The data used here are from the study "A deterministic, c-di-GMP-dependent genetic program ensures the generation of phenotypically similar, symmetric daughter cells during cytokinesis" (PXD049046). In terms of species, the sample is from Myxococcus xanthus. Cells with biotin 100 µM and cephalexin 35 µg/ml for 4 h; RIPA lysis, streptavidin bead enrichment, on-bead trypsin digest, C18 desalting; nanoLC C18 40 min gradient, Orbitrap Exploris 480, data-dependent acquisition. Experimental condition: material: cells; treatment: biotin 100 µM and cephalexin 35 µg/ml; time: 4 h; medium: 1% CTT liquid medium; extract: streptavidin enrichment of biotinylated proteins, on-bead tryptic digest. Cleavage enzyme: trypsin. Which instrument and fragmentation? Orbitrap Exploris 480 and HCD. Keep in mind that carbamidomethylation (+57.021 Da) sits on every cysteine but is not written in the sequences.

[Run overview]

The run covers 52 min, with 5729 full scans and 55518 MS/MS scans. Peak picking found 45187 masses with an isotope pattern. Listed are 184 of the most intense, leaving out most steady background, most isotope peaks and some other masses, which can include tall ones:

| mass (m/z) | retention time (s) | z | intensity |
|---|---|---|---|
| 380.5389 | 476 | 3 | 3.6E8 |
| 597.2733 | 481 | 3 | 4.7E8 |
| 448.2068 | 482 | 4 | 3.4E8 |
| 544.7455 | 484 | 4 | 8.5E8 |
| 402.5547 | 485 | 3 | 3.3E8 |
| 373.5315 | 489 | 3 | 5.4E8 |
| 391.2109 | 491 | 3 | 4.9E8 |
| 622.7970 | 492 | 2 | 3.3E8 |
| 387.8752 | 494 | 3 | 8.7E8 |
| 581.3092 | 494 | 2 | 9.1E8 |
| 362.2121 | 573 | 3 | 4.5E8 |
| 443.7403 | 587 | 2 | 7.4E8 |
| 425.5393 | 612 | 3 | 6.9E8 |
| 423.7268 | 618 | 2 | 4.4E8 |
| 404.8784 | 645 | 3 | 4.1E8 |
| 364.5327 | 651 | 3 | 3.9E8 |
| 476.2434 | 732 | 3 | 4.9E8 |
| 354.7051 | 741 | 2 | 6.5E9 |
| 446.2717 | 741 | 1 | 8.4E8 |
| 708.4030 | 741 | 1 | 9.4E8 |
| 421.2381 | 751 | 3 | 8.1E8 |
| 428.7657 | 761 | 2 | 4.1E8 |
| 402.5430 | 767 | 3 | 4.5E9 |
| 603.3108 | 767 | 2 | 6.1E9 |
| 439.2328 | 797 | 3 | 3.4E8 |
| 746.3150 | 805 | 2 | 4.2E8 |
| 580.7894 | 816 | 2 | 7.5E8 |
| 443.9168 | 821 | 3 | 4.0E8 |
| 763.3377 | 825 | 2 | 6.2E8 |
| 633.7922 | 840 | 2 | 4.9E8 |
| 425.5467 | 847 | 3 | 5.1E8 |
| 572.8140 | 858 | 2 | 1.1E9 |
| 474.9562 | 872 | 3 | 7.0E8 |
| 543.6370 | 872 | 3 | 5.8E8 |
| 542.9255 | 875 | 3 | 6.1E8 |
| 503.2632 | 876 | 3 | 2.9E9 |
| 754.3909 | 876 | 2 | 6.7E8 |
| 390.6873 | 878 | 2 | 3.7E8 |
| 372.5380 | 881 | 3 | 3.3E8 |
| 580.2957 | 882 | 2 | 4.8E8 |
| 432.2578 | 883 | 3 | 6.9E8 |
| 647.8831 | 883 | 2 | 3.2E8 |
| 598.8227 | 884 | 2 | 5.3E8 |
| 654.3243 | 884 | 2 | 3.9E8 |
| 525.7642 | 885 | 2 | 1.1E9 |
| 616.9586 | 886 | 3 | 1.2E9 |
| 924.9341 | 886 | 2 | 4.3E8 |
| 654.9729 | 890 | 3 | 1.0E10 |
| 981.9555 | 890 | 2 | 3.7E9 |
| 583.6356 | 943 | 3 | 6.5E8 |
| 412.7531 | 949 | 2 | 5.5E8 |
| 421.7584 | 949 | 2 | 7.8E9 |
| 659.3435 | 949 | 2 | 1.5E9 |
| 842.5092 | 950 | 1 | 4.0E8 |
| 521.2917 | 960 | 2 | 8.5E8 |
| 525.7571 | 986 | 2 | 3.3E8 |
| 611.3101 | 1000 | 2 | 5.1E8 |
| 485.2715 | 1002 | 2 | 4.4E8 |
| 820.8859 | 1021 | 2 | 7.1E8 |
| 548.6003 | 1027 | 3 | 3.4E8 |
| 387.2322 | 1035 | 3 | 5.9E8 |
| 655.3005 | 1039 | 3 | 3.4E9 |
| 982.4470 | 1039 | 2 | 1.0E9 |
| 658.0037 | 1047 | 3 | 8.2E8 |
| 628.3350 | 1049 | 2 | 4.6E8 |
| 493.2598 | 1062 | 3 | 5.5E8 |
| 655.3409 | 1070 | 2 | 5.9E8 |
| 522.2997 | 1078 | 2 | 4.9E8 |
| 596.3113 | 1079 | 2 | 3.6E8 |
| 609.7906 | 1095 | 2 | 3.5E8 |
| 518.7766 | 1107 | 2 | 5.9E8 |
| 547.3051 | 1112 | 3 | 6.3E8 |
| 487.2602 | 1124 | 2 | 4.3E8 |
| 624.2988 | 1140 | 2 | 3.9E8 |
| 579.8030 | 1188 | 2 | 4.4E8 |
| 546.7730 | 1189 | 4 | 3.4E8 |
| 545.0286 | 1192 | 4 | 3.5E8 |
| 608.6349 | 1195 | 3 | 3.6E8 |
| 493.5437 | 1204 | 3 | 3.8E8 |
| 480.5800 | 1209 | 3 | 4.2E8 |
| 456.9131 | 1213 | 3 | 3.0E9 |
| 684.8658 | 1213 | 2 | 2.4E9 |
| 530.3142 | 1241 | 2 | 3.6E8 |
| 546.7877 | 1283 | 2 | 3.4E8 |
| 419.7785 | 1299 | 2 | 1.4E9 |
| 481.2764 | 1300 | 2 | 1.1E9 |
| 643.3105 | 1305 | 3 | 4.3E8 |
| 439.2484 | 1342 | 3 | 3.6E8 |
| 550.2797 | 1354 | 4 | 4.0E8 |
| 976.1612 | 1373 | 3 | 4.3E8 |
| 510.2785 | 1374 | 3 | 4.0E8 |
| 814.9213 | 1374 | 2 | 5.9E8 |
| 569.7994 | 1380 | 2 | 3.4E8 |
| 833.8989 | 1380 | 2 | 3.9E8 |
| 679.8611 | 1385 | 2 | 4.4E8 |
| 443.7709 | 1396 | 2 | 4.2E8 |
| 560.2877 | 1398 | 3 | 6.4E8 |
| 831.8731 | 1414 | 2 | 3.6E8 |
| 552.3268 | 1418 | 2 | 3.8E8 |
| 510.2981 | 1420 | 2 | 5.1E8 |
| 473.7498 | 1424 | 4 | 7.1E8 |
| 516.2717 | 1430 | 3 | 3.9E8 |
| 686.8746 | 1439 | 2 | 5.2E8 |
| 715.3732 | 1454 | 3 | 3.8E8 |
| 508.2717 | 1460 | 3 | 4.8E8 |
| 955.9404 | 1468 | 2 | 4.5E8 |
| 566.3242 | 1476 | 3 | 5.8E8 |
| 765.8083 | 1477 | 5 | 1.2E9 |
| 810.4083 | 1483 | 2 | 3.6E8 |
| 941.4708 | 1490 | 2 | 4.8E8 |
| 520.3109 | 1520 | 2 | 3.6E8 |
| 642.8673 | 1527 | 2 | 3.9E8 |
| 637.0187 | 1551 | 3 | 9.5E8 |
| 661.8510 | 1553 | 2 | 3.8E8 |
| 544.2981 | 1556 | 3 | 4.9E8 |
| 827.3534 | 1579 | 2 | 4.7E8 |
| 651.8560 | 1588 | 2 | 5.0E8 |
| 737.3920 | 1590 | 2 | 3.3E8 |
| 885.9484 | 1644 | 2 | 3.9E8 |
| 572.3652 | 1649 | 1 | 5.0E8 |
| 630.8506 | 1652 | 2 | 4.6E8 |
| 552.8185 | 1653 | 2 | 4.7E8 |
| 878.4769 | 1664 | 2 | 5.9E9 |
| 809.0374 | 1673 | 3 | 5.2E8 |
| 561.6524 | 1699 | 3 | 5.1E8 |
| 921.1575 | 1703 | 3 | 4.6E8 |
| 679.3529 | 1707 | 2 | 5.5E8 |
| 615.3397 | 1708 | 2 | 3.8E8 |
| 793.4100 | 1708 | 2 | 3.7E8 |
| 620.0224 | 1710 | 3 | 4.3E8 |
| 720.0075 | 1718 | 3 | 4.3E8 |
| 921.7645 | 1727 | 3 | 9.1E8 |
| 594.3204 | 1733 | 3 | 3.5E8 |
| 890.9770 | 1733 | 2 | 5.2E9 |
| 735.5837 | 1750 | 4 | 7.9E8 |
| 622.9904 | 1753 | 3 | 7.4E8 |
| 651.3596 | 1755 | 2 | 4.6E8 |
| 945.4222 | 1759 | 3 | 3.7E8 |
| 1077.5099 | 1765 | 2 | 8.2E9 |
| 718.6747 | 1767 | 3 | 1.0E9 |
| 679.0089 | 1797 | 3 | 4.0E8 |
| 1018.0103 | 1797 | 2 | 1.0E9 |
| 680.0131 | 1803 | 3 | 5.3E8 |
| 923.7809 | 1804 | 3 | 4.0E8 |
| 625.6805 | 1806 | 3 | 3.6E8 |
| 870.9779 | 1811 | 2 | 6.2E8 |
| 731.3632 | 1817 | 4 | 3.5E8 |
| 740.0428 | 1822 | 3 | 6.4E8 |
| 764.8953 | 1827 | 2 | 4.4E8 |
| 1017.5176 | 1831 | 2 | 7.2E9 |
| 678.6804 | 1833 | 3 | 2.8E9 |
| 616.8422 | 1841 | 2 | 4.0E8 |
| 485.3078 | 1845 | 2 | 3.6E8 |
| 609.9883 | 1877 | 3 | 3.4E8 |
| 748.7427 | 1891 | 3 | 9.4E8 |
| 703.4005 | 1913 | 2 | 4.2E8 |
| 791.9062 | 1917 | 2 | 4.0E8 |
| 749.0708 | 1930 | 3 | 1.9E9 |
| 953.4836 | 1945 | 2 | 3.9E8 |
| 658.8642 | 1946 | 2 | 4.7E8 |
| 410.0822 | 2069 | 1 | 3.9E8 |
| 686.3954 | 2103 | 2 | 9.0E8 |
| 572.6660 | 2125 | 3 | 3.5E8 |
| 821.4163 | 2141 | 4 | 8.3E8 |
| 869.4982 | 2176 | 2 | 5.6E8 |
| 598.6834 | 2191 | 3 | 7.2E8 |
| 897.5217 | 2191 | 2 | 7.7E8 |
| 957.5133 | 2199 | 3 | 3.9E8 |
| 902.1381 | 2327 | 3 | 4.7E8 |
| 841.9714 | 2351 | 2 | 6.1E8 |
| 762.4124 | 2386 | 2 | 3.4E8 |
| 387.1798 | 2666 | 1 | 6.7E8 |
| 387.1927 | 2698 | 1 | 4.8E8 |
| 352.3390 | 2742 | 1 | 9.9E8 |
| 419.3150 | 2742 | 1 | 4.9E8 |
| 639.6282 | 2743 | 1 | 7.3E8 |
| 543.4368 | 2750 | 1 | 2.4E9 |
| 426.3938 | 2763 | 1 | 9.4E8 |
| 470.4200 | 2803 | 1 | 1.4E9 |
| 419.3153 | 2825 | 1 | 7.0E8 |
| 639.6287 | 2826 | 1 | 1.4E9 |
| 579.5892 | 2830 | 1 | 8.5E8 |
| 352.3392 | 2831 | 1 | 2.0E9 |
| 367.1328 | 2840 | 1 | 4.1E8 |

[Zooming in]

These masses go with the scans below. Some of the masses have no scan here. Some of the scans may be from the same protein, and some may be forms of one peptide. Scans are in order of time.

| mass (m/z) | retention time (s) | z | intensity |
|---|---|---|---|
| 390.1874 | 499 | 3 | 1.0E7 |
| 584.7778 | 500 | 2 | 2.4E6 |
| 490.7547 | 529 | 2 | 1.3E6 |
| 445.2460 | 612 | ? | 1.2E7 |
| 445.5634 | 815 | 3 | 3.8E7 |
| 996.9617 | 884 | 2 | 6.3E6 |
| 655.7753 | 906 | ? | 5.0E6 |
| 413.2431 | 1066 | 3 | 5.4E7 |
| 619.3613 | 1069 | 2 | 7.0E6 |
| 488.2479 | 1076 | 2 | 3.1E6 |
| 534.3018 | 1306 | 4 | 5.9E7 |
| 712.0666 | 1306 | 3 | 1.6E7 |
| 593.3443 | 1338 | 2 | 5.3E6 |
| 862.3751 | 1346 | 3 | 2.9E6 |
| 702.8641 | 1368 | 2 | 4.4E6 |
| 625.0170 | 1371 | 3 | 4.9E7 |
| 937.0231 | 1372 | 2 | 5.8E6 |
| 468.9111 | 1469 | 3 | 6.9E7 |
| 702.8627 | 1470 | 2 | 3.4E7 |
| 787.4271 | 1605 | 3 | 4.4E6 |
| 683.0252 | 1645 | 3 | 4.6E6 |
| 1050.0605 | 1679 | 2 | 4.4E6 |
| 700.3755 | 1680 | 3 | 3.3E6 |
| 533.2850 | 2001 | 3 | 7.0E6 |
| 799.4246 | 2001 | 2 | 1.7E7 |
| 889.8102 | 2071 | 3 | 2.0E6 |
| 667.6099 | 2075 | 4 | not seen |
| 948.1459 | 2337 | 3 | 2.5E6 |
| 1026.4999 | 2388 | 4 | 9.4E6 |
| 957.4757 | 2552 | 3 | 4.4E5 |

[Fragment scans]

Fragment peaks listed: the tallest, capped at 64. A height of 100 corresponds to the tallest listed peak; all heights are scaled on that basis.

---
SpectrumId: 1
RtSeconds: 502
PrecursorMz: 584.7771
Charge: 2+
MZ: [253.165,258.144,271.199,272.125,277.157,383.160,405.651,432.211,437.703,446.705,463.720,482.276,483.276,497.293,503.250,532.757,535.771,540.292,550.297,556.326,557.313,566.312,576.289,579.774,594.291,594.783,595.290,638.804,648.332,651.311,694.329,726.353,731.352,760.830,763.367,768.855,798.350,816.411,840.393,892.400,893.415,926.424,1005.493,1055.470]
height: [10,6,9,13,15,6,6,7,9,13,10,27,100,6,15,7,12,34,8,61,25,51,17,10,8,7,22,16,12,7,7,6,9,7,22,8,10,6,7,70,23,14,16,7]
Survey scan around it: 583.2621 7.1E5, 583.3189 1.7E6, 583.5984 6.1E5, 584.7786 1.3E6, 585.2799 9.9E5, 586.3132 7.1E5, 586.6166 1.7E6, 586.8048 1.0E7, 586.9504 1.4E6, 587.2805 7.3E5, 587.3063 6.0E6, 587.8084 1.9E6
ID: YLEDDEKTR
Confidence: very strong, 99%
Fragment assignments:
277.16 b2+
437.70 y7-H2O++
446.71 y7++
503.25 y8++
648.33 y5+
763.37 y6+
892.40 y7+
1005.49 y8+

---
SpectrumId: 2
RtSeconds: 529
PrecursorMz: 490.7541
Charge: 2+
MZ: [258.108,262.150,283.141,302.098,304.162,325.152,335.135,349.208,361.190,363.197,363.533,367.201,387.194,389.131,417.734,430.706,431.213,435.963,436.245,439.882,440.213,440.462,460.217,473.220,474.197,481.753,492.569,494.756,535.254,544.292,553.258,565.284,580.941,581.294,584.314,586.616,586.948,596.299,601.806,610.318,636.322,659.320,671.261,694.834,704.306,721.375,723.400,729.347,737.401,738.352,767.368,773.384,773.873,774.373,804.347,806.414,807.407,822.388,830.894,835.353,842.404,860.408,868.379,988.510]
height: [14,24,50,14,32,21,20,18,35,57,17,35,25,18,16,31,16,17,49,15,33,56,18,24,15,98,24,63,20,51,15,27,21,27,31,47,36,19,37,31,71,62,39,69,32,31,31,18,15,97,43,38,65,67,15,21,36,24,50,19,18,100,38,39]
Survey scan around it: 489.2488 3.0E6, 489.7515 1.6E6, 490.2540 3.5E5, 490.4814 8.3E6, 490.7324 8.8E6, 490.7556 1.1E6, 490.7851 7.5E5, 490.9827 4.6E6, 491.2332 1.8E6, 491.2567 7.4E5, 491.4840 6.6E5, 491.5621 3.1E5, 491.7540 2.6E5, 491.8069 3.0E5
ID: EQIKDYGK
Confidence: strong, 85%
Also possible: another sequence or form (very weak, 15%)
Fragment assignments:
258.11 b2+
367.20 y3+
481.75 prec-H2O++
596.30 b5-H2O+
610.32 y5+
723.40 y6+
Further peaks fit a co-eluting peptide: SNPNASADDVKSHAESTTK, 4+, precursor 490.48. Ions: y3+ 349.21, y5+ 565.28, y6+ 636.32, y8+ 860.41, y9+ 988.51

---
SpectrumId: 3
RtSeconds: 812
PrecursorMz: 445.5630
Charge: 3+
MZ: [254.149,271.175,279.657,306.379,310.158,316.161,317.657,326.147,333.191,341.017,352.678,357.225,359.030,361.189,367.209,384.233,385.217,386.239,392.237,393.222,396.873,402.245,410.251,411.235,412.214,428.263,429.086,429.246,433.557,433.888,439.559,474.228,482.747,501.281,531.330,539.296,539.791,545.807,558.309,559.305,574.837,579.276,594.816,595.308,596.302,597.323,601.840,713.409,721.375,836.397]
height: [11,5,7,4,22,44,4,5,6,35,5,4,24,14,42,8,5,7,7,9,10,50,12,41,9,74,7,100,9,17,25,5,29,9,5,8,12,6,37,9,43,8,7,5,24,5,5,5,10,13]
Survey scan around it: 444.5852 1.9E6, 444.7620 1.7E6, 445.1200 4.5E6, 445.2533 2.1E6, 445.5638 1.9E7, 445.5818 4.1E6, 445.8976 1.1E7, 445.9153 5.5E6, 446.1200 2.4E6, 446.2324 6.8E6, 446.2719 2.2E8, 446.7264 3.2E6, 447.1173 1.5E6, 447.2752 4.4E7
ID: EQIKDYGK[+226.0776]K
Confidence: moderate, 80%
Also possible: EQIKDYGKK[+226.0776] (very weak, 10%)
Fragment assignments (best match):
279.66 y3++
352.68 y4-NH3++
361.19 y4++
439.56 prec-H2O+++
474.23 y6-NH3++
482.75 y6++
501.28 y2+
539.30 y7++
558.31 y3+
594.82 y8-NH3++
596.30 b5-H2O+
721.38 y4+
836.40 y5+

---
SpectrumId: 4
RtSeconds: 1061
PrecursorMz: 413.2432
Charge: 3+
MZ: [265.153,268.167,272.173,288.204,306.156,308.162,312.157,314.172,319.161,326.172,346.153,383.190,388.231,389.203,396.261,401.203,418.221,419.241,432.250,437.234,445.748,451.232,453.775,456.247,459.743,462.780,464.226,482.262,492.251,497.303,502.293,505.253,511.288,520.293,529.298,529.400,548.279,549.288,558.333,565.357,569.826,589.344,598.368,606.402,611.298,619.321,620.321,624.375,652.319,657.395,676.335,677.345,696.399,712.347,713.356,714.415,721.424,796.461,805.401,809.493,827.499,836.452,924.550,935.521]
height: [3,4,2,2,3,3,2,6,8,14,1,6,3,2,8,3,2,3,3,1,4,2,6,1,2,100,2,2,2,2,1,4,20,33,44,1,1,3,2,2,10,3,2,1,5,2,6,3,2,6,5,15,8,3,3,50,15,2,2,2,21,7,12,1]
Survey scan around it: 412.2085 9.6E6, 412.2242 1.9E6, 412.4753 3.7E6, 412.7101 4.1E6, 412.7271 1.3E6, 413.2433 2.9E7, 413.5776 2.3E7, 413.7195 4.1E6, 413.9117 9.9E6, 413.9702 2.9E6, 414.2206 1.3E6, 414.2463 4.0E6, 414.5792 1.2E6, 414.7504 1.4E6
ID: VVDPLGKPLDGK
Confidence: very strong, 99%
Fragment assignments:
265.15 y5++
268.17 int(PLG)
312.16 int(VDP)
314.17 b3+
319.16 y3+
326.17 int(DPL)
383.19 int(DPLG)
396.26 int(PLGK)
453.78 y9-H2O++
462.78 y9++
511.29 y5-H2O+
520.29 y10++
529.30 y5+
569.83 y11++
657.40 y6+
696.40 y7-H2O+
714.42 y7+
809.49 y8-H2O+
827.50 y8+
924.55 y9+

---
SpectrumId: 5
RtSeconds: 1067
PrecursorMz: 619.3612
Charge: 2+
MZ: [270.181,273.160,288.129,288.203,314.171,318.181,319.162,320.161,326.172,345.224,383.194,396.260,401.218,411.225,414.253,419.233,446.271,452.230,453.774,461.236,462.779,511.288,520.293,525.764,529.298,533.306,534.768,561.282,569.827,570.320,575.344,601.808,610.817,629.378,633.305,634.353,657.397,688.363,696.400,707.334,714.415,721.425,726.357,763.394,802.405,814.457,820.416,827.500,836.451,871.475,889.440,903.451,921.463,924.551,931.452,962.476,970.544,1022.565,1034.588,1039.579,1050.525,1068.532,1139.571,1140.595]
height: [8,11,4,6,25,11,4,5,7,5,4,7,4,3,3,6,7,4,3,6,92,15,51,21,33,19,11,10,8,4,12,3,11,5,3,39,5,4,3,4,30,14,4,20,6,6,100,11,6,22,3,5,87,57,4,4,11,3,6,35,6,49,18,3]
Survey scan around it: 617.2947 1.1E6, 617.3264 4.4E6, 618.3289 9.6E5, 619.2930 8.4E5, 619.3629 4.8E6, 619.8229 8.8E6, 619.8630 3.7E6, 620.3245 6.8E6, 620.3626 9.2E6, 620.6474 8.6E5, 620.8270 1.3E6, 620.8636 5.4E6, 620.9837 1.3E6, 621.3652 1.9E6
Same neutral mass as scan 4, in a different charge state and at about the same time. The peaks in common include that scan's y5+, y6+, y7+, y8+, y9+, y9++, y10++ and y11++.
ID: VVDPLGKPLDGK
Confidence: very strong, 99%
Fragment assignments:
314.17 b3+
319.16 y3+
326.17 int(DPL)
383.19 int(DPLG)
396.26 int(PLGK)
411.23 b4+
414.25 y8++
453.77 y9-H2O++
462.78 y9++
511.29 y5-H2O+
520.29 y10++
529.30 y5+
569.83 y11++
657.40 y6+
696.40 y7-H2O+
714.42 y7+
827.50 y8+
924.55 y9+
1034.59 b10+
1039.58 y10+
Further peaks fit a co-eluting peptide: VAVVGGGAAGLAAAR, 2+, precursor 620.36. Ions: b3+ 270.18, y7+ 629.38, y10+ 814.46, y11+ 871.48, y12+ 970.54

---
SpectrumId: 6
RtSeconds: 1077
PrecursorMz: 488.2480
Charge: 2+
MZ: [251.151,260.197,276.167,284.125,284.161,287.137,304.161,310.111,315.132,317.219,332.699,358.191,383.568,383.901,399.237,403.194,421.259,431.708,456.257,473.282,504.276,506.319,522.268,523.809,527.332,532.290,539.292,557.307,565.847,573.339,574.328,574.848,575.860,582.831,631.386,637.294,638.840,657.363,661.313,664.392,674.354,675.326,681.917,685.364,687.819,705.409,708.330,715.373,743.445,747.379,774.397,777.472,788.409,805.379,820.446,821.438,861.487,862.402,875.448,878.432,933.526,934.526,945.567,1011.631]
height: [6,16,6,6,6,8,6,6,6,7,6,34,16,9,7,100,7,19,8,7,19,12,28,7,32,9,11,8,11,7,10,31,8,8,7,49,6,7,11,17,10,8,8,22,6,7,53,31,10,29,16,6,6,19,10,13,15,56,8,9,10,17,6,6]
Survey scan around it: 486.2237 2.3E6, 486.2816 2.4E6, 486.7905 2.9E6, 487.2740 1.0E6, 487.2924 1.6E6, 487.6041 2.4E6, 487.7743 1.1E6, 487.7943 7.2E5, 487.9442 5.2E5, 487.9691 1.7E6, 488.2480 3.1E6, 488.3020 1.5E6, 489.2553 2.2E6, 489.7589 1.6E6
ID: LGPADFAER
Confidence: very strong, 99%
Fragment assignments:
284.13 int(PAD)
287.14 y2-NH3+
304.16 y2+
403.19 y7++
431.71 y8++
522.27 y4+
637.29 y5+
708.33 y6+
805.38 y7+
862.40 y8+

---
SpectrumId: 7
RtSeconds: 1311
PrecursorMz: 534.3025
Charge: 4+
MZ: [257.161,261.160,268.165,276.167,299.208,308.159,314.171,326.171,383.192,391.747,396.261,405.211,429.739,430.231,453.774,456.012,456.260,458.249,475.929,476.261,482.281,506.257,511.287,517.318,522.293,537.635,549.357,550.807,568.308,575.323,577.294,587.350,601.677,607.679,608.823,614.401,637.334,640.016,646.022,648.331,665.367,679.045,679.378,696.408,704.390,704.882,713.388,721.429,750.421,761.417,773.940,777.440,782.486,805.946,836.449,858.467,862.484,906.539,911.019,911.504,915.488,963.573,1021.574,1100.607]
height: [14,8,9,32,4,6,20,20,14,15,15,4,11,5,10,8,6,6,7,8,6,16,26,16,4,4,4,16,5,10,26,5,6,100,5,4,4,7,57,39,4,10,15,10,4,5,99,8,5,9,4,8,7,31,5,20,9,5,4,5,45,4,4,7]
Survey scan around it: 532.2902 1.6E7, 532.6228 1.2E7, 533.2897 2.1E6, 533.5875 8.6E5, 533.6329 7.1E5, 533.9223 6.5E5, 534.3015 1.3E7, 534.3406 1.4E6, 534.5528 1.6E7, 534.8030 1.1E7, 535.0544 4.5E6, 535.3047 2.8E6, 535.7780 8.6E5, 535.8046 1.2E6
Relative to scan 5, this peptide measures about 896.47 Da heavier. Recurring here: scan 5's b3+. Moved by the same mass, divided by the ion's charge: that scan's y8++ to 862.48 (y17++ here), y9++ to 911.02 (y18++ here).
ID: VVDPLGKPLDGKGPIAATETR
Confidence: very strong, 99%
Fragment assignments:
268.17 int(PLG)
276.17 y2+
299.21 int(LGK)
314.17 b3+
326.17 int(DPL)
383.19 int(DPLG)
396.26 int(PLGK)
405.21 y3+
429.74 y8++
456.01 y18++++
456.26 y18++++ isotope
458.25 y9++
475.93 y14+++
476.26 y14+++ isotope
506.26 y4+
511.29 int(PLDGK)
522.29 y10++
537.64 y16+++
550.81 y11++
568.31 int(PLDGKG)
575.32 y17+++
577.29 y5+
607.68 y18+++
646.02 y19+++
648.33 y6+
679.05 y20+++
679.38 y20+++ isotope
704.39 y14-H2O++
704.88 y14-NH3++
713.39 y14++
761.42 y7+
777.44 y15++
805.95 y16++
858.47 y8+
862.48 y17++
911.02 y18++
915.49 y9+
1100.61 y11+

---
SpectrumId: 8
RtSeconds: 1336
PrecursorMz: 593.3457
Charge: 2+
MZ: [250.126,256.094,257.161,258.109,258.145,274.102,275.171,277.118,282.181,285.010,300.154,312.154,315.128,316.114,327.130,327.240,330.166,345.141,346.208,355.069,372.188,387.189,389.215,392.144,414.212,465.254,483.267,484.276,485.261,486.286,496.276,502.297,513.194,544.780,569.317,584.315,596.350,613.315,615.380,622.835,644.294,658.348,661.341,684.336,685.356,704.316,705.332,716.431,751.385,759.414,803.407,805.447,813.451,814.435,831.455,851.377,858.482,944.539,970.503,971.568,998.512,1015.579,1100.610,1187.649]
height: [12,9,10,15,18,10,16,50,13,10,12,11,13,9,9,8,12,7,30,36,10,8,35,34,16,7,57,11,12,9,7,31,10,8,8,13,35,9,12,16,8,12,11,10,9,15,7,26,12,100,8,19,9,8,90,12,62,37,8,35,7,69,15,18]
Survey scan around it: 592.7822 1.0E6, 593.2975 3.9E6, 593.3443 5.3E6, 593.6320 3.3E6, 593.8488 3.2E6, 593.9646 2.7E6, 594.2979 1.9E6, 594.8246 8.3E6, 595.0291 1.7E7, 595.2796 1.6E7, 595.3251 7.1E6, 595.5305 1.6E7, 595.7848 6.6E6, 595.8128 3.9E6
ID: AVAIDTIINQK
Confidence: very strong, 99%
Fragment assignments:
257.16 y2-H2O+
258.15 y2-NH3+
275.17 y2+
300.15 int(AID)
312.15 int(IDT-H2O)
330.17 int(IDT)
372.19 y3-NH3+
389.22 y3+
502.30 y4+
615.38 y5+
716.43 y6+
813.45 y7-H2O+
814.44 y7-NH3+
831.46 y7+
944.54 y8+
1015.58 y9+

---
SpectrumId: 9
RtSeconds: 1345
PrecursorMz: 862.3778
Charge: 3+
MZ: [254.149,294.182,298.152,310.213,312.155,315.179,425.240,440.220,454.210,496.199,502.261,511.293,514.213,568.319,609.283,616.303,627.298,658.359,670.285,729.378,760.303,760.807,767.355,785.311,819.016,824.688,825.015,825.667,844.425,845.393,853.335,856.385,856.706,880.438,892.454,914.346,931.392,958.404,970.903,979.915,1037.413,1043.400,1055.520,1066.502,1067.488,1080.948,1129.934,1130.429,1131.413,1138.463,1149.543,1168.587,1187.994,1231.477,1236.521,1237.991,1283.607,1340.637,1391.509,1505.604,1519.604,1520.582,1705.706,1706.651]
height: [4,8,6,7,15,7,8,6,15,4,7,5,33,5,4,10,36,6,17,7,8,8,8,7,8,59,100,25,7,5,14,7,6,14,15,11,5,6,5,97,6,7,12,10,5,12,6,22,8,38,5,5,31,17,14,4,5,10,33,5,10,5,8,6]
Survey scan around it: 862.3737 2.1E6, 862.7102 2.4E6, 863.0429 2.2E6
ID: LPVDSDPGVWKCTSEEDTDCFK
Confidence: very strong, 99%
Fragment assignments:
254.15 int(PGV)
294.18 y2+
310.21 b3+
312.16 int(PVD)
315.18 int(WK)
425.24 b4+
454.21 y3+
514.21 int(PVDSD)
568.32 int(PGVWK)
609.28 b6-H2O+
627.30 b6+
670.29 y5+
760.30 y12++
760.81 y12++ isotope
785.31 y6+
853.34 y13++
856.39 prec-H2O+++
856.71 prec-NH3+++
880.44 b9+
914.35 y7+
931.39 y15++
970.90 y16-H2O++
979.92 y16++
1043.40 y8+
1080.95 y18++
1129.93 y19-NH3++
1130.43 y9+
1138.46 y19++
1187.99 y20++
1231.48 y10+
1236.52 y21++
1391.51 y11+
1519.60 y12+
1705.71 y13+

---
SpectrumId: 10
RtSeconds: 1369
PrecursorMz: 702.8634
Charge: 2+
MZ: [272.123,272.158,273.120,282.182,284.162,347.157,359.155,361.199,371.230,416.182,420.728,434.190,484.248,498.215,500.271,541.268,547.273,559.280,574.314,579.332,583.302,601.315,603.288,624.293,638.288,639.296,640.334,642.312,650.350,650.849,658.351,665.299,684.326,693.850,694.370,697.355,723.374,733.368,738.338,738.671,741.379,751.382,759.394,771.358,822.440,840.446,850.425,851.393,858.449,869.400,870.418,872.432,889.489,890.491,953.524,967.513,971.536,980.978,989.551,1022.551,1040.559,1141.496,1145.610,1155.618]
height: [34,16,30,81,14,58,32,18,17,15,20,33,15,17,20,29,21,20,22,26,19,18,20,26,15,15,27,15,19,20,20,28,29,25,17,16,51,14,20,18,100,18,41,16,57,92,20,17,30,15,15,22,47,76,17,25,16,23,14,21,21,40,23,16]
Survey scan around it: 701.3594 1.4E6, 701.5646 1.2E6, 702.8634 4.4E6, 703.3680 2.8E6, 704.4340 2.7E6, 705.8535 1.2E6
ID: VTVAETGTVLSVGDG
Confidence: very strong, 99%
Fragment assignments:
272.12 int(VGD)
282.18 b3-H2O+
347.16 y4+
359.16 int(AETG)
371.23 b4+
416.18 y5-H2O+
434.19 y5+
500.27 b5+
547.27 y6+
583.30 b6-H2O+
601.32 b6+
640.33 b7-H2O+
658.35 b7+
693.85 prec-H2O++
741.38 b8-H2O+
759.39 b8+
840.45 b9-H2O+
858.45 b9+
953.52 b10-H2O+
971.54 b10+
1040.56 b11-H2O+

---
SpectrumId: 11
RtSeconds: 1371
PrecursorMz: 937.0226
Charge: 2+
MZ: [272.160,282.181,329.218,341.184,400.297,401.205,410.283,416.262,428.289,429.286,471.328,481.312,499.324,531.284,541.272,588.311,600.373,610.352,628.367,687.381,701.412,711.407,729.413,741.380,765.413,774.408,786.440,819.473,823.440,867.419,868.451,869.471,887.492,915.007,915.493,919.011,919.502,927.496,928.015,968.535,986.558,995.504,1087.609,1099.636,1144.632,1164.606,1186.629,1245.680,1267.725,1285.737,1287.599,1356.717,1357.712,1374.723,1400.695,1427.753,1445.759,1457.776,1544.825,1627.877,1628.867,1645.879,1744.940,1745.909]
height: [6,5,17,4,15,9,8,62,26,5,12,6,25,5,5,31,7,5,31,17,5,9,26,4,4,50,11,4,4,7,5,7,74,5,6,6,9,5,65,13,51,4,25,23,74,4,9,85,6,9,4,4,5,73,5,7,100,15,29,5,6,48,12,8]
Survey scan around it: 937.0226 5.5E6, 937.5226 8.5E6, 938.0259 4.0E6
ID: KVTVAETGTVLSVGDGIAR
Confidence: very strong, 99%
Fragment assignments:
272.16 int(TVA)
329.22 b3+
401.21 int(TVAE)
416.26 y4+
428.29 b4+
471.33 a5+
481.31 b5-H2O+
499.32 b5+
531.28 y5+
588.31 y6+
600.37 a6+
610.35 b6-H2O+
628.37 b6+
687.38 y7+
711.41 b7-H2O+
729.41 b7+
774.41 y8+
786.44 b8+
823.44 y17++
869.47 b9-H2O+
887.49 b9+
928.02 prec-H2O++
968.54 b10-H2O+
986.56 b10+
1087.61 y11+
1099.64 b11+
1144.63 y12+
1245.68 y13+
1267.73 b13-H2O+
1285.74 b13+
1356.72 y14-H2O+
1357.71 y14-H2O+ isotope
1374.72 y14+
1427.75 y15-H2O+
1445.76 y15+
1457.78 b15+
1544.83 y16+
1627.88 b17+
1628.87 b17+ isotope
1645.88 y17+
1744.94 y18+

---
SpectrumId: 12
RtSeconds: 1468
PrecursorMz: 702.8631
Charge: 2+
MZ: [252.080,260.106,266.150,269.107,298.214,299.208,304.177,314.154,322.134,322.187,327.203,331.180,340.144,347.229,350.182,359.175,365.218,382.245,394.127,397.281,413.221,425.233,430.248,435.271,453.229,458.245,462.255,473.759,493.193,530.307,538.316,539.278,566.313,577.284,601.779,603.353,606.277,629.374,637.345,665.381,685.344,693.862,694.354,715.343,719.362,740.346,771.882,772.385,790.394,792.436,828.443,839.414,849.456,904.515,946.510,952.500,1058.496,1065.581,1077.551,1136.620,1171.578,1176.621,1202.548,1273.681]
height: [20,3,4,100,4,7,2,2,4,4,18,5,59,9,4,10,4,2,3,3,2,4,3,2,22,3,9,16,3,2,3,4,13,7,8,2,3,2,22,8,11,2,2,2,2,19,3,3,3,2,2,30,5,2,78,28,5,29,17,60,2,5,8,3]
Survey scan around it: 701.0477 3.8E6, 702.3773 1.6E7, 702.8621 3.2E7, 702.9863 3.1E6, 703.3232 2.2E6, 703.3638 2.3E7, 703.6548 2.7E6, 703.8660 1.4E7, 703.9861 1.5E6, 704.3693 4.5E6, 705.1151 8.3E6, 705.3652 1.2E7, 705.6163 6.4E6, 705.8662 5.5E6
ID: MHALIVYDDLSK
Confidence: very strong, 99%
Fragment assignments:
269.11 b2+
298.21 int(ALI)
322.13 b3-H2O+
322.19 int(HAL)
340.14 b3+
347.23 y3+
394.13 int(YDD)
397.28 int(ALIV)
425.23 a4+
435.27 int(HALI)
453.23 b4+
462.26 y4+
493.19 int(VYDD)
538.32 a5+
566.31 b5+
577.28 y5+
637.35 y11++
665.38 b6+
693.86 prec-H2O++
694.35 prec-NH3++
740.35 y6+
828.44 b7+
839.41 y7+
952.50 y8+
1058.50 b9+
1065.58 y9+
1136.62 y10+
1171.58 b10+
1273.68 y11+
Further peaks fit a co-eluting peptide: GAVVMPGYVNIGAR, 2+, precursor 702.38. Ions: b4+ 327.20, b5+ 458.25, y5+ 530.31, y6+ 629.37, y7+ 792.44, y8+ 849.46, y9+ 946.51, y10+ 1077.55, y11+ 1176.62

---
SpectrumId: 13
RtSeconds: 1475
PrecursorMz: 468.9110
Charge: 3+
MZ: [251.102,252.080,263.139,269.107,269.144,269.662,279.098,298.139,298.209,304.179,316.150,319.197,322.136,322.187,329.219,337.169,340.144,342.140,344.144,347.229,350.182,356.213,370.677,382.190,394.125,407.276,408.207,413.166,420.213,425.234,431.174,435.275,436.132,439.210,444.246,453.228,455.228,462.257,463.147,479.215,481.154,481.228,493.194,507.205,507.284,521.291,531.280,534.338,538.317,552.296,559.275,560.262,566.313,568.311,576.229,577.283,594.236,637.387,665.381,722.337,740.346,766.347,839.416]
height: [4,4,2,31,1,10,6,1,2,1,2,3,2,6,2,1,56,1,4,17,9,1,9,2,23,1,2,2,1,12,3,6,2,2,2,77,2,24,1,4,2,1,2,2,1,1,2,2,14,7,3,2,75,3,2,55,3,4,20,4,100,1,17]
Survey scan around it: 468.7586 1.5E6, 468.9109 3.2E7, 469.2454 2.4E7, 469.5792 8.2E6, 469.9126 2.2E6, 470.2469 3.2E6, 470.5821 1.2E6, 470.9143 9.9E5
The same neutral mass as scan 12, at another charge and at about the same time. Shared peaks include scan 12's b4+, b5+, b6+, y3+, y4+, y5+, y6+ and y7+.
ID: MHALIVYDDLSK
Confidence: very strong, 99%
Fragment assignments:
251.10 int(YD-CO)
263.14 int(VY)
269.11 b2+
279.10 int(YD)
298.14 int(DLS-H2O)
316.15 int(DLS)
322.14 b3-H2O+
322.19 int(HAL)
329.22 y3-H2O+
340.14 b3+
344.14 int(DDL)
347.23 y3+
370.68 y6++
394.13 int(YDD)
420.21 y7++
425.23 a4+
435.28 int(HALI)
444.25 y4-H2O+
453.23 b4+
462.26 y4+
493.19 int(VYDD)
507.21 int(YDDL)
538.32 a5+
559.28 y5-H2O+
560.26 y5-NH3+
566.31 b5+
577.28 y5+
637.39 a6+
665.38 b6+
722.34 y6-H2O+
740.35 y6+
839.42 y7+

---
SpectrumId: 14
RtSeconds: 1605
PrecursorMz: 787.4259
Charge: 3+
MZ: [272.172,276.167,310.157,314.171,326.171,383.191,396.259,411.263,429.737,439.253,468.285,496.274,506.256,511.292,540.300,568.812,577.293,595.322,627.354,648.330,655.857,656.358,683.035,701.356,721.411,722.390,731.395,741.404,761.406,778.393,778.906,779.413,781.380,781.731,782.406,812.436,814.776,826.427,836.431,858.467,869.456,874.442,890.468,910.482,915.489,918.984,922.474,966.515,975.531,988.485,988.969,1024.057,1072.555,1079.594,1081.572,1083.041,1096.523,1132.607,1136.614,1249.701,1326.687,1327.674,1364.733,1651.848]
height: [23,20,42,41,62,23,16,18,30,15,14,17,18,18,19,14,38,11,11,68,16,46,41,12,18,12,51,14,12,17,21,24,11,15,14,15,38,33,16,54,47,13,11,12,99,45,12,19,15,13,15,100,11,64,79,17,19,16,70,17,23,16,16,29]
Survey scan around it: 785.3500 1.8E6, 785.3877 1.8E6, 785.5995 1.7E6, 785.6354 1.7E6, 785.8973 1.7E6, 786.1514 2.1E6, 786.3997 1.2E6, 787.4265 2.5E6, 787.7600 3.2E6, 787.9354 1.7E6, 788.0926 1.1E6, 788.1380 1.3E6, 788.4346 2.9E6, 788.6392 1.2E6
Against scan 7, this peptide measures about 226.07 Da heavier. The peaks in common include scan 7's b3+, y2+, y4+, y5+, y6+, y8+, y8++ and y9+. Shifted by that mass, divided by the ion's charge: scan 7's y11+ to 1326.69, y14++ to 826.43, y15++ to 890.47, y16++ to 918.98, y17++ to 975.53.
ID: VVDPLGKPLDGK[+226.0776]GPIAATETR
Confidence: strong, 85%
Also possible: another sequence or form (very weak, 15%)
Fragment assignments:
276.17 y2+
314.17 b3+
326.17 int(DPL)
383.19 int(DPLG)
396.26 int(PLGK)
429.74 y8++
506.26 y4+
577.29 y5+
648.33 y6+
683.04 y18+++
826.43 y14++
858.47 y8+
890.47 y15++
915.49 y9+
918.98 y16++
966.52 y17-H2O++
975.53 y17++
1024.06 y18++
1072.56 y19-H2O++
1081.57 y19++
1326.69 y11+
1651.85 y14+

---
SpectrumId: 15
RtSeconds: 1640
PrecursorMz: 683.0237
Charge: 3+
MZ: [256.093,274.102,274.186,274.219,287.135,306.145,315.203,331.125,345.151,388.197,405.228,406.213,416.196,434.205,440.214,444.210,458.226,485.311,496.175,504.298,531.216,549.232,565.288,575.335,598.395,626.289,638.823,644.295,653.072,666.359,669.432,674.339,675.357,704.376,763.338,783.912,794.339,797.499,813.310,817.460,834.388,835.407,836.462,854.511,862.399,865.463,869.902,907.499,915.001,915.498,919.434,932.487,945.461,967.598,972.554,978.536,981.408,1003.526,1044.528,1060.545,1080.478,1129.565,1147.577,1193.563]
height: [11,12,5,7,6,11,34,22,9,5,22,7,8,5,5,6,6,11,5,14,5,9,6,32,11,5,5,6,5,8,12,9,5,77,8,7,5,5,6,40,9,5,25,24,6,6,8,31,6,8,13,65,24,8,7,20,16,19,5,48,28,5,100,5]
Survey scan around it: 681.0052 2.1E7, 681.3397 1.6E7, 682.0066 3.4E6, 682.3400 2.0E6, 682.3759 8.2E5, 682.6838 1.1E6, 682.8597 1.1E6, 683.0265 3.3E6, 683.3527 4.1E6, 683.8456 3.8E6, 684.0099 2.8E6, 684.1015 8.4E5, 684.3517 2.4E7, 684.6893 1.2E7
ID: SMVDGAHDPAVIGQALGLPAK
Confidence: very strong, 99%
Fragment assignments:
315.20 y3+
485.31 y5+
598.40 y6+
669.43 y7+
797.50 y8+
813.31 b8+
854.51 y9+
865.46 y18++
915.00 y19++
915.50 y19++ isotope
967.60 y10+
981.41 b10+
1080.48 b11+
1193.56 b12+
Further peaks fit a co-eluting peptide: AFSGADIEAVMVR, 2+, precursor 683.34. Ions: y2+ 274.19, b3+ 306.15, y3+ 405.23, b5+ 434.21, y4+ 504.30, b6+ 549.23, y5+ 575.34, y6+ 704.38, y7+ 817.46, b9+ 862.40, y8+ 932.49, y9+ 1003.53, y10+ 1060.55, y11+ 1147.58

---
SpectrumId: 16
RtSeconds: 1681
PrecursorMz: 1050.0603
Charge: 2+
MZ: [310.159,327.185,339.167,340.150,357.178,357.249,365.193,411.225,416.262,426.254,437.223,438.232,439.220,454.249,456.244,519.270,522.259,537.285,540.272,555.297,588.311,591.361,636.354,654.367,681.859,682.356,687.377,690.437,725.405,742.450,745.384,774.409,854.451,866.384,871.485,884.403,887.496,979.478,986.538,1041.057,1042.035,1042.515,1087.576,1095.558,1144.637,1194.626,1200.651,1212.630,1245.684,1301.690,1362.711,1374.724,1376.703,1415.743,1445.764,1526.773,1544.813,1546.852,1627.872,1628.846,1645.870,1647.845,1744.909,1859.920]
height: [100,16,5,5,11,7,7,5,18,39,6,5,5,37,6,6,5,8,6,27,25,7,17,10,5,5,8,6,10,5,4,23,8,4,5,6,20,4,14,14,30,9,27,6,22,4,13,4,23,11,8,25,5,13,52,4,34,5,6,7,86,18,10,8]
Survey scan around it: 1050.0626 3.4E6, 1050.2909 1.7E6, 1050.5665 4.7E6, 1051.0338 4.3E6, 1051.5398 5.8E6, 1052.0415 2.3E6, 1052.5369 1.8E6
Relative to scan 11, this peptide measures about 226.08 Da heavier. The peaks in common include scan 11's y6+, y7+, y8+, y12+, y13+, y14+, y15+ and y17+. Shifted by that mass: scan 11's b3+ to 555.30, b4+ to 654.37, b5+ to 725.41, b6+ to 854.45, b10+ to 1212.63.
ID: K[+226.0776]VTVAETGTVLSVGDGIAR
Confidence: strong, 90%
Fragment assignments:
327.19 a1+
357.18 int(DGIA)
416.26 y4+
426.25 a2+
437.22 b2-NH3+
454.25 b2+
537.29 b3-H2O+
555.30 b3+
588.31 y6+
636.35 b4-H2O+
654.37 b4+
687.38 y7+
725.41 b5+
774.41 y8+
854.45 b6+
887.50 y9+
1041.06 prec-H2O++
1095.56 b9-H2O+
1144.64 y12+
1194.63 b10-H2O+
1212.63 b10+
1245.68 y13+
1374.72 y14+
1445.76 y15+
1627.87 y17-H2O+
1628.85 y17-NH3+
1645.87 y17+

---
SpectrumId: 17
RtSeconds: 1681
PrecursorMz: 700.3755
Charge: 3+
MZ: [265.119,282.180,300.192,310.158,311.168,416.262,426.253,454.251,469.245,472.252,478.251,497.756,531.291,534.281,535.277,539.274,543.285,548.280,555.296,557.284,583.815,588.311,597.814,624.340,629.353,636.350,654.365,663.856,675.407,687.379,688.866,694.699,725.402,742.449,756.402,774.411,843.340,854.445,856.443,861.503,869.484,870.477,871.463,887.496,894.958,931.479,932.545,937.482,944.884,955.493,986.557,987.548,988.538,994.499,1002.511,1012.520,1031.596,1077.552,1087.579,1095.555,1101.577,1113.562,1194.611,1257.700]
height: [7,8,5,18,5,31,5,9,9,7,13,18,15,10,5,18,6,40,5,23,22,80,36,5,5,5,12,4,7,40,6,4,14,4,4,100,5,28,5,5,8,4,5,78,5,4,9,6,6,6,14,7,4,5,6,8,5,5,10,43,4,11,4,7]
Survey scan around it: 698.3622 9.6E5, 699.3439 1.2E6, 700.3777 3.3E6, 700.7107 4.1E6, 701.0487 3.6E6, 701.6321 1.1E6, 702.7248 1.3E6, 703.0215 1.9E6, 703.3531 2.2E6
The same neutral mass as scan 16, in a different charge state and at about the same time. Shared peaks include scan 16's b4+, b5+, b6+, y4+, y6+, y7+, y8+ and y9+.
ID: K[+226.0776]VTVAETGTVLSVGDGIAR
Confidence: strong, 85%
Also possible: another sequence or form (very weak, 15%)
Fragment assignments:
282.18 int(VTV-H2O)
300.19 int(VTV)
416.26 y4+
426.25 a2+
454.25 b2+
469.25 b7-H2O++
478.25 b7++
497.76 b8-H2O++
531.29 y5+
548.28 b9-H2O++
555.30 b3+
557.28 b9++
588.31 y6+
597.81 b10-H2O++
636.35 b4-H2O+
654.37 b4+
687.38 y7+
694.70 prec-NH3+++
725.40 b5+
774.41 y8+
854.45 b6+
869.48 y9-H2O+
870.48 y9-NH3+
887.50 y9+
937.48 b7-H2O+
955.49 b7+
986.56 y10+
994.50 b8-H2O+
1012.52 b8+
1095.56 b9-H2O+
1113.56 b9+
1194.61 b10-H2O+

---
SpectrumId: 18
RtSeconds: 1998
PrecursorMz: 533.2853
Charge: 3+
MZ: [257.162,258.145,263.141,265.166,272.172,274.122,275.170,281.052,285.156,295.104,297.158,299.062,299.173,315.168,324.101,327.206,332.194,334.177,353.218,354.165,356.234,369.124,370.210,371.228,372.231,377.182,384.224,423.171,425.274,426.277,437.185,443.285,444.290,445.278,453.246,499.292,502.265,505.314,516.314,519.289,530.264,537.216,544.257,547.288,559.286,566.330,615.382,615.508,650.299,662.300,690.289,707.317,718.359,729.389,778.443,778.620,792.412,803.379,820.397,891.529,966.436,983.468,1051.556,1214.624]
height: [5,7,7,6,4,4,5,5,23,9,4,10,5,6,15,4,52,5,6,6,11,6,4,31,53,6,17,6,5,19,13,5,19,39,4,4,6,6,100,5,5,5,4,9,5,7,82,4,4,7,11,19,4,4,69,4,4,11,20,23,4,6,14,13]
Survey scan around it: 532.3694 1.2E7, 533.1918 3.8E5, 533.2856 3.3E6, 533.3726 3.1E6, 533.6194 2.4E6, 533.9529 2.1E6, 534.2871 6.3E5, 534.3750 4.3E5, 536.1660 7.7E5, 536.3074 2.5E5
ID: GLNVYCIYVAIGQK
Confidence: very strong, 99%
Fragment assignments:
257.16 a3+
258.15 y2-NH3+
263.14 int(VY)
274.12 int(CI)
275.17 y2+
285.16 b3+
299.17 int(IGQ)
315.17 y3-NH3+
324.10 int(YC)
332.19 y3+
334.18 int(YVA)
370.21 int(AIGQ)
377.18 int(NVY)
384.22 b4+
423.17 int(VYC)
437.19 int(YCI)
445.28 y4+
499.29 y5-NH3+
516.31 y5+
519.29 a5+
530.26 b5-NH3+
537.22 int(NVYC)
547.29 b5+
615.38 y6+
690.29 b6-NH3+
707.32 b6+
778.44 y7+
792.41 a7+
803.38 b7-NH3+
820.40 b7+
891.53 y8+
966.44 b8-NH3+
983.47 b8+
1051.56 y9+
1214.62 y10+

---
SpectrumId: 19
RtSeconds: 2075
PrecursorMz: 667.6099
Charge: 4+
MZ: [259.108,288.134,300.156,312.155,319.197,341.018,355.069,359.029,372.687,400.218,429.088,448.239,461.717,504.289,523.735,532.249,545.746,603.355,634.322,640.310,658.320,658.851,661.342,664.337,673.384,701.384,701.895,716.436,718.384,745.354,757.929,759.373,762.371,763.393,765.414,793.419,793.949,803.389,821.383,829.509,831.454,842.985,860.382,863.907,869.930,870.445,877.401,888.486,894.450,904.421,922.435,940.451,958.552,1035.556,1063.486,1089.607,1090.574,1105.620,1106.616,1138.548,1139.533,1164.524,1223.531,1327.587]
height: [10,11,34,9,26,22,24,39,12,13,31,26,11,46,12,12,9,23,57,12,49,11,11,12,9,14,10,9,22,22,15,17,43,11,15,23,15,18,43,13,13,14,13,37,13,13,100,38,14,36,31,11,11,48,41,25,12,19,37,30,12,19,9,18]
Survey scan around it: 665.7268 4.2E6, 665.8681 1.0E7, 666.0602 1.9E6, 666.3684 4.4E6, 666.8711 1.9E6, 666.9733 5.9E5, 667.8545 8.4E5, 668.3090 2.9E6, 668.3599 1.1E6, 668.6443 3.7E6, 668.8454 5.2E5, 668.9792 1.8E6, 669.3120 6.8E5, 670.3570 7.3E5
ID: GLNVYCIYVAIGQKQSTVAQVVEK
Confidence: weak, 60%
Also possible: another sequence or form (weak, 40%)
Fragment assignments:
673.38 y6+
701.38 y13++
757.93 y14++
803.39 b7-NH3+
842.99 y16++
Further peaks fit a co-eluting peptide: EFGDKVYTWDQWEATK, 3+, precursor 668.31. Ions: y3+ 319.20, y4+ 448.24, y5+ 634.32, y7+ 877.40, y8+ 1063.49, y10+ 1327.59

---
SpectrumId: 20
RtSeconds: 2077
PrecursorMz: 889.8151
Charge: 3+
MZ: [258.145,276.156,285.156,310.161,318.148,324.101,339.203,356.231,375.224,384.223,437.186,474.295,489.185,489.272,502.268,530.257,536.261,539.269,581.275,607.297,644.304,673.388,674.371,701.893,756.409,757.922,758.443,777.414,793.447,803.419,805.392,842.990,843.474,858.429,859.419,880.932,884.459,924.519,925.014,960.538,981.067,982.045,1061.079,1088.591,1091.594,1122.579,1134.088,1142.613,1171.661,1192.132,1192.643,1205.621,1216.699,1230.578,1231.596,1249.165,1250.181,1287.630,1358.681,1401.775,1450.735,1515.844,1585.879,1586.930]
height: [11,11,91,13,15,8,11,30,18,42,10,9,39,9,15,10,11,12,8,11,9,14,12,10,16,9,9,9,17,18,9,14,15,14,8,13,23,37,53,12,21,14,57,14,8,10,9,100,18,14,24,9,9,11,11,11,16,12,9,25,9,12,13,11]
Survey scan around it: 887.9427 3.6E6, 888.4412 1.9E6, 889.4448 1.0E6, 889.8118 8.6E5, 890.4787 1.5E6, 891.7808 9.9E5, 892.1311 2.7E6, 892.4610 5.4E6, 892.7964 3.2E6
Relative to scan 18, the neutral mass is about 1069.59 Da heavier. Recurring here: scan 18's b3+ and b4+. Shifted by that mass: scan 18's y3+ to 1401.78 (y13+ here), y5+ to 1585.88 (y15+ here).
ID: GLNVYCIYVAIGQKQSTVAQVVEK
Confidence: strong, 90%
Fragment assignments:
258.15 y2-H2O+
276.16 y2+
285.16 b3+
324.10 int(YC)
356.23 a4+
375.22 y3+
384.22 b4+
437.19 int(YCI)
474.30 y4+
530.26 b5-NH3+
673.39 y6+
757.92 y14++
793.45 y15++
842.99 y16++
924.52 y17++
925.01 y17++ isotope
960.54 y9+
981.07 y18++
1061.08 y19++
1088.59 y10+
1134.09 y20-NH3++
1142.61 y20++
1192.13 y21++
1192.64 y21++ isotope
1216.70 y11+
1249.17 y22++
1401.78 y13+
1585.88 y15+

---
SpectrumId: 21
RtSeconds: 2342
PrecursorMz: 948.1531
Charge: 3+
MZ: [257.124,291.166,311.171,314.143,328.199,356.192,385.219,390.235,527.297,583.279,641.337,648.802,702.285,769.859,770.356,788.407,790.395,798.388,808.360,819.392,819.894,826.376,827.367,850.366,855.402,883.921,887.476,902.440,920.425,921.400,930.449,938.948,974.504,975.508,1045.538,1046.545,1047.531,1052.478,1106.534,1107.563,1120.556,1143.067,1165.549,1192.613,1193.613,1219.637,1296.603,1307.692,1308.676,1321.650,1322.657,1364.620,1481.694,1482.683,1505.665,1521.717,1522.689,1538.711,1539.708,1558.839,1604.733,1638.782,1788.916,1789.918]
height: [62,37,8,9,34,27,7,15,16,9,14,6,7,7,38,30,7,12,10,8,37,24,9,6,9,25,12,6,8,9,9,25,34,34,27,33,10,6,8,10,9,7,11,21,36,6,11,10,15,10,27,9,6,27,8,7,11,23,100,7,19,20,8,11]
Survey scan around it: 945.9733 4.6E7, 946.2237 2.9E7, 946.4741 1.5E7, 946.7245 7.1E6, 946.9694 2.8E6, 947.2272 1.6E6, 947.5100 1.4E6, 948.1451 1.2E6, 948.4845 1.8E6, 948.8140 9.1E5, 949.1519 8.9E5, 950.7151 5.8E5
ID: FGGYTSGGVPELMVIDAPVSHAVVTEIP
Confidence: weak, 60%
Also possible: another sequence or form (weak, 40%)
Fragment assignments:
798.39 a9+
808.36 b9-H2O+
826.38 b9+
1052.48 b11+
1143.07 b23++
1165.55 b12+
1192.61 b24++
1296.60 b13+

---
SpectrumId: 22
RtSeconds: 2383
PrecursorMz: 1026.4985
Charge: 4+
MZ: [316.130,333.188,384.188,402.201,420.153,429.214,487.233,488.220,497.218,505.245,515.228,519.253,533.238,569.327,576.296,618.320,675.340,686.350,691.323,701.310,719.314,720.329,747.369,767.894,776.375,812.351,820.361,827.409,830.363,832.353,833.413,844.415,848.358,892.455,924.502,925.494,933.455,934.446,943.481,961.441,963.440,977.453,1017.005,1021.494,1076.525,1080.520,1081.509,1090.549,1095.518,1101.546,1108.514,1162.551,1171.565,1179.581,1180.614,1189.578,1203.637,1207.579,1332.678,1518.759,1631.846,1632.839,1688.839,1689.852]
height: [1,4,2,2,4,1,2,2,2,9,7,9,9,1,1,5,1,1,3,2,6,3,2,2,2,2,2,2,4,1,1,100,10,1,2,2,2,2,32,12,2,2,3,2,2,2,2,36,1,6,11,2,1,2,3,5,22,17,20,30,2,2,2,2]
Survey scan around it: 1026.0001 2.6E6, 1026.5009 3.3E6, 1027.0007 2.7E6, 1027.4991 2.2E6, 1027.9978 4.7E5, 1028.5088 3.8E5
ID: not identified
A peptide near this m/z would explain some peaks: MGSSGIWELFVPEVGEGTR, 2+, precursor 1026.00. Ions: y3+ 333.19, b5+ 420.15, y5+ 519.25, b6+ 533.24, y6+ 618.32, b7+ 719.31, y8+ 844.42, b8+ 848.36, y9+ 943.48, b9+ 961.44, y10+ 1090.55, b10+ 1108.51, y11+ 1203.64, b11+ 1207.58, y12+ 1332.68, y13+ 1518.76, y14+ 1631.85

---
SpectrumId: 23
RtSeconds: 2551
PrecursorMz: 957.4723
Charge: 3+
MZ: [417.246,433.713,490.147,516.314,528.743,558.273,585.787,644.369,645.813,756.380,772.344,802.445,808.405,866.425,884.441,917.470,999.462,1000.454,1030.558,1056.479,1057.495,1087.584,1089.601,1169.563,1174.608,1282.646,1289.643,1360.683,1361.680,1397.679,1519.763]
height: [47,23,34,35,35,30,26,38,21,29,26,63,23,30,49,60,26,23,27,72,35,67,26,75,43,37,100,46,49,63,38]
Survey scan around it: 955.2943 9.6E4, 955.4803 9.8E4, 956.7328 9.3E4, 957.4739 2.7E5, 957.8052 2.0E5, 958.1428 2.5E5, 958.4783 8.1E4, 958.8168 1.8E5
ID: HFEGAQTLDGLLDLADSGLDSAQVLER
Confidence: very strong, 99%
Fragment assignments:
417.25 y3+
433.71 b8-H2O++
516.31 y4+
528.74 b10++
644.37 y5+
802.45 y7+
866.43 b8-H2O+
884.44 b8+
917.47 y8+
999.46 b9+
1030.56 y9+
1056.48 b10+
1087.58 y10+
1169.56 b11+
1174.61 y11+
1282.65 b12+
1289.64 y12+
1360.68 y13+
1361.68 y13+ isotope
1397.68 b13+

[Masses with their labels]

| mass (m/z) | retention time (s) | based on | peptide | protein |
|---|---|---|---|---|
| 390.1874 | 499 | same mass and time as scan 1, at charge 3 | YLEDDEKTR | Uncharacterized protein (Q1DEB4) |
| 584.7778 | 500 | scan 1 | YLEDDEKTR | Uncharacterized protein (Q1DEB4) |
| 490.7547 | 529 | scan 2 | EQIKDYGK | atpA |
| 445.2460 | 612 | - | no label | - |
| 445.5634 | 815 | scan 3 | EQIKDYGK[+226.0776]K (site uncertain) | atpA |
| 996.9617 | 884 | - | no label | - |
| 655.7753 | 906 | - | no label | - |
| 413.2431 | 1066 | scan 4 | VVDPLGKPLDGK | atpA |
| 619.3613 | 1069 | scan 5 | VVDPLGKPLDGK | atpA |
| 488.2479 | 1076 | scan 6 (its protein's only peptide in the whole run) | LGPADFAER | (2Fe-2S)-binding protein (A0AAE6KS75) (rests on one peptide) |
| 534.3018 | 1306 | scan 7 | VVDPLGKPLDGKGPIAATETR | atpA |
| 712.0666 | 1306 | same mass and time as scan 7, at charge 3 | VVDPLGKPLDGKGPIAATETR | atpA |
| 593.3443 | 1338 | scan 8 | AVAIDTIINQK | atpA |
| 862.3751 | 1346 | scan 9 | LPVDSDPGVWKCTSEEDTDCFK | Lipoprotein (Q1CWM1) |
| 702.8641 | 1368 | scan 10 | VTVAETGTVLSVGDG | atpA |
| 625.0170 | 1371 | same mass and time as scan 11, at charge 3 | KVTVAETGTVLSVGDGIAR | atpA |
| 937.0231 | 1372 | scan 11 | KVTVAETGTVLSVGDGIAR | atpA |
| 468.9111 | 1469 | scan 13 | MHALIVYDDLSK | atpA |
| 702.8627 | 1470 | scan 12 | MHALIVYDDLSK | atpA |
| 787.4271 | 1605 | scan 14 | VVDPLGKPLDGK[+226.0776]GPIAATETR | atpA |
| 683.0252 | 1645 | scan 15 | SMVDGAHDPAVIGQALGLPAK | Lipoprotein (Q1CWM1) (or a close relative) |
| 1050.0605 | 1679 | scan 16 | K[+226.0776]VTVAETGTVLSVGDGIAR | atpA |
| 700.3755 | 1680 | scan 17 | K[+226.0776]VTVAETGTVLSVGDGIAR | atpA |
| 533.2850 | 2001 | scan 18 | GLNVYCIYVAIGQK | atpA |
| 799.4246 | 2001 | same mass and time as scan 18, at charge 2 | GLNVYCIYVAIGQK | atpA |
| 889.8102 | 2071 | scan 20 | GLNVYCIYVAIGQKQSTVAQVVEK | atpA |
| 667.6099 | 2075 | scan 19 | GLNVYCIYVAIGQKQSTVAQVVEK (uncertain) | atpA, if the peptide is right |
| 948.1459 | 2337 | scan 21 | FGGYTSGGVPELMVIDAPVSHAVVTEIP (uncertain) | Lipoprotein (Q1CWM1), if the peptide is right |
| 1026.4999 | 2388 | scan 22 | no label | - |
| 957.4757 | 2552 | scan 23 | HFEGAQTLDGLLDLADSGLDSAQVLER | Uncharacterized protein (Q1DEB4) |

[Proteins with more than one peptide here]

- Scans 1 and 23: 2 peptides of Uncharacterized protein (MXAN_0743, Q1DEB4). These scans cover residues 21-47 and 136-144 of its 260 residues.
- Scans 2, 3, 4, 5, 7, 8, 10, 11, 12, 13, 14, 16, 17, 18 and 20: 10 peptides of ATP synthase subunit alpha (atpA, Q07405). These scans cover residues 14-40, 107-127, 177-211 and 254-265 of its 515 residues. Scan 19 may belong here too.
- Scans 9 and 15: 2 peptides of Lipoprotein (MXAN_7089, Q1CWM1). These scans cover residues 115-135 and 157-178 of its 206 residues. 1 of the peptides could also come from a close relative. Scan 21 may belong here too.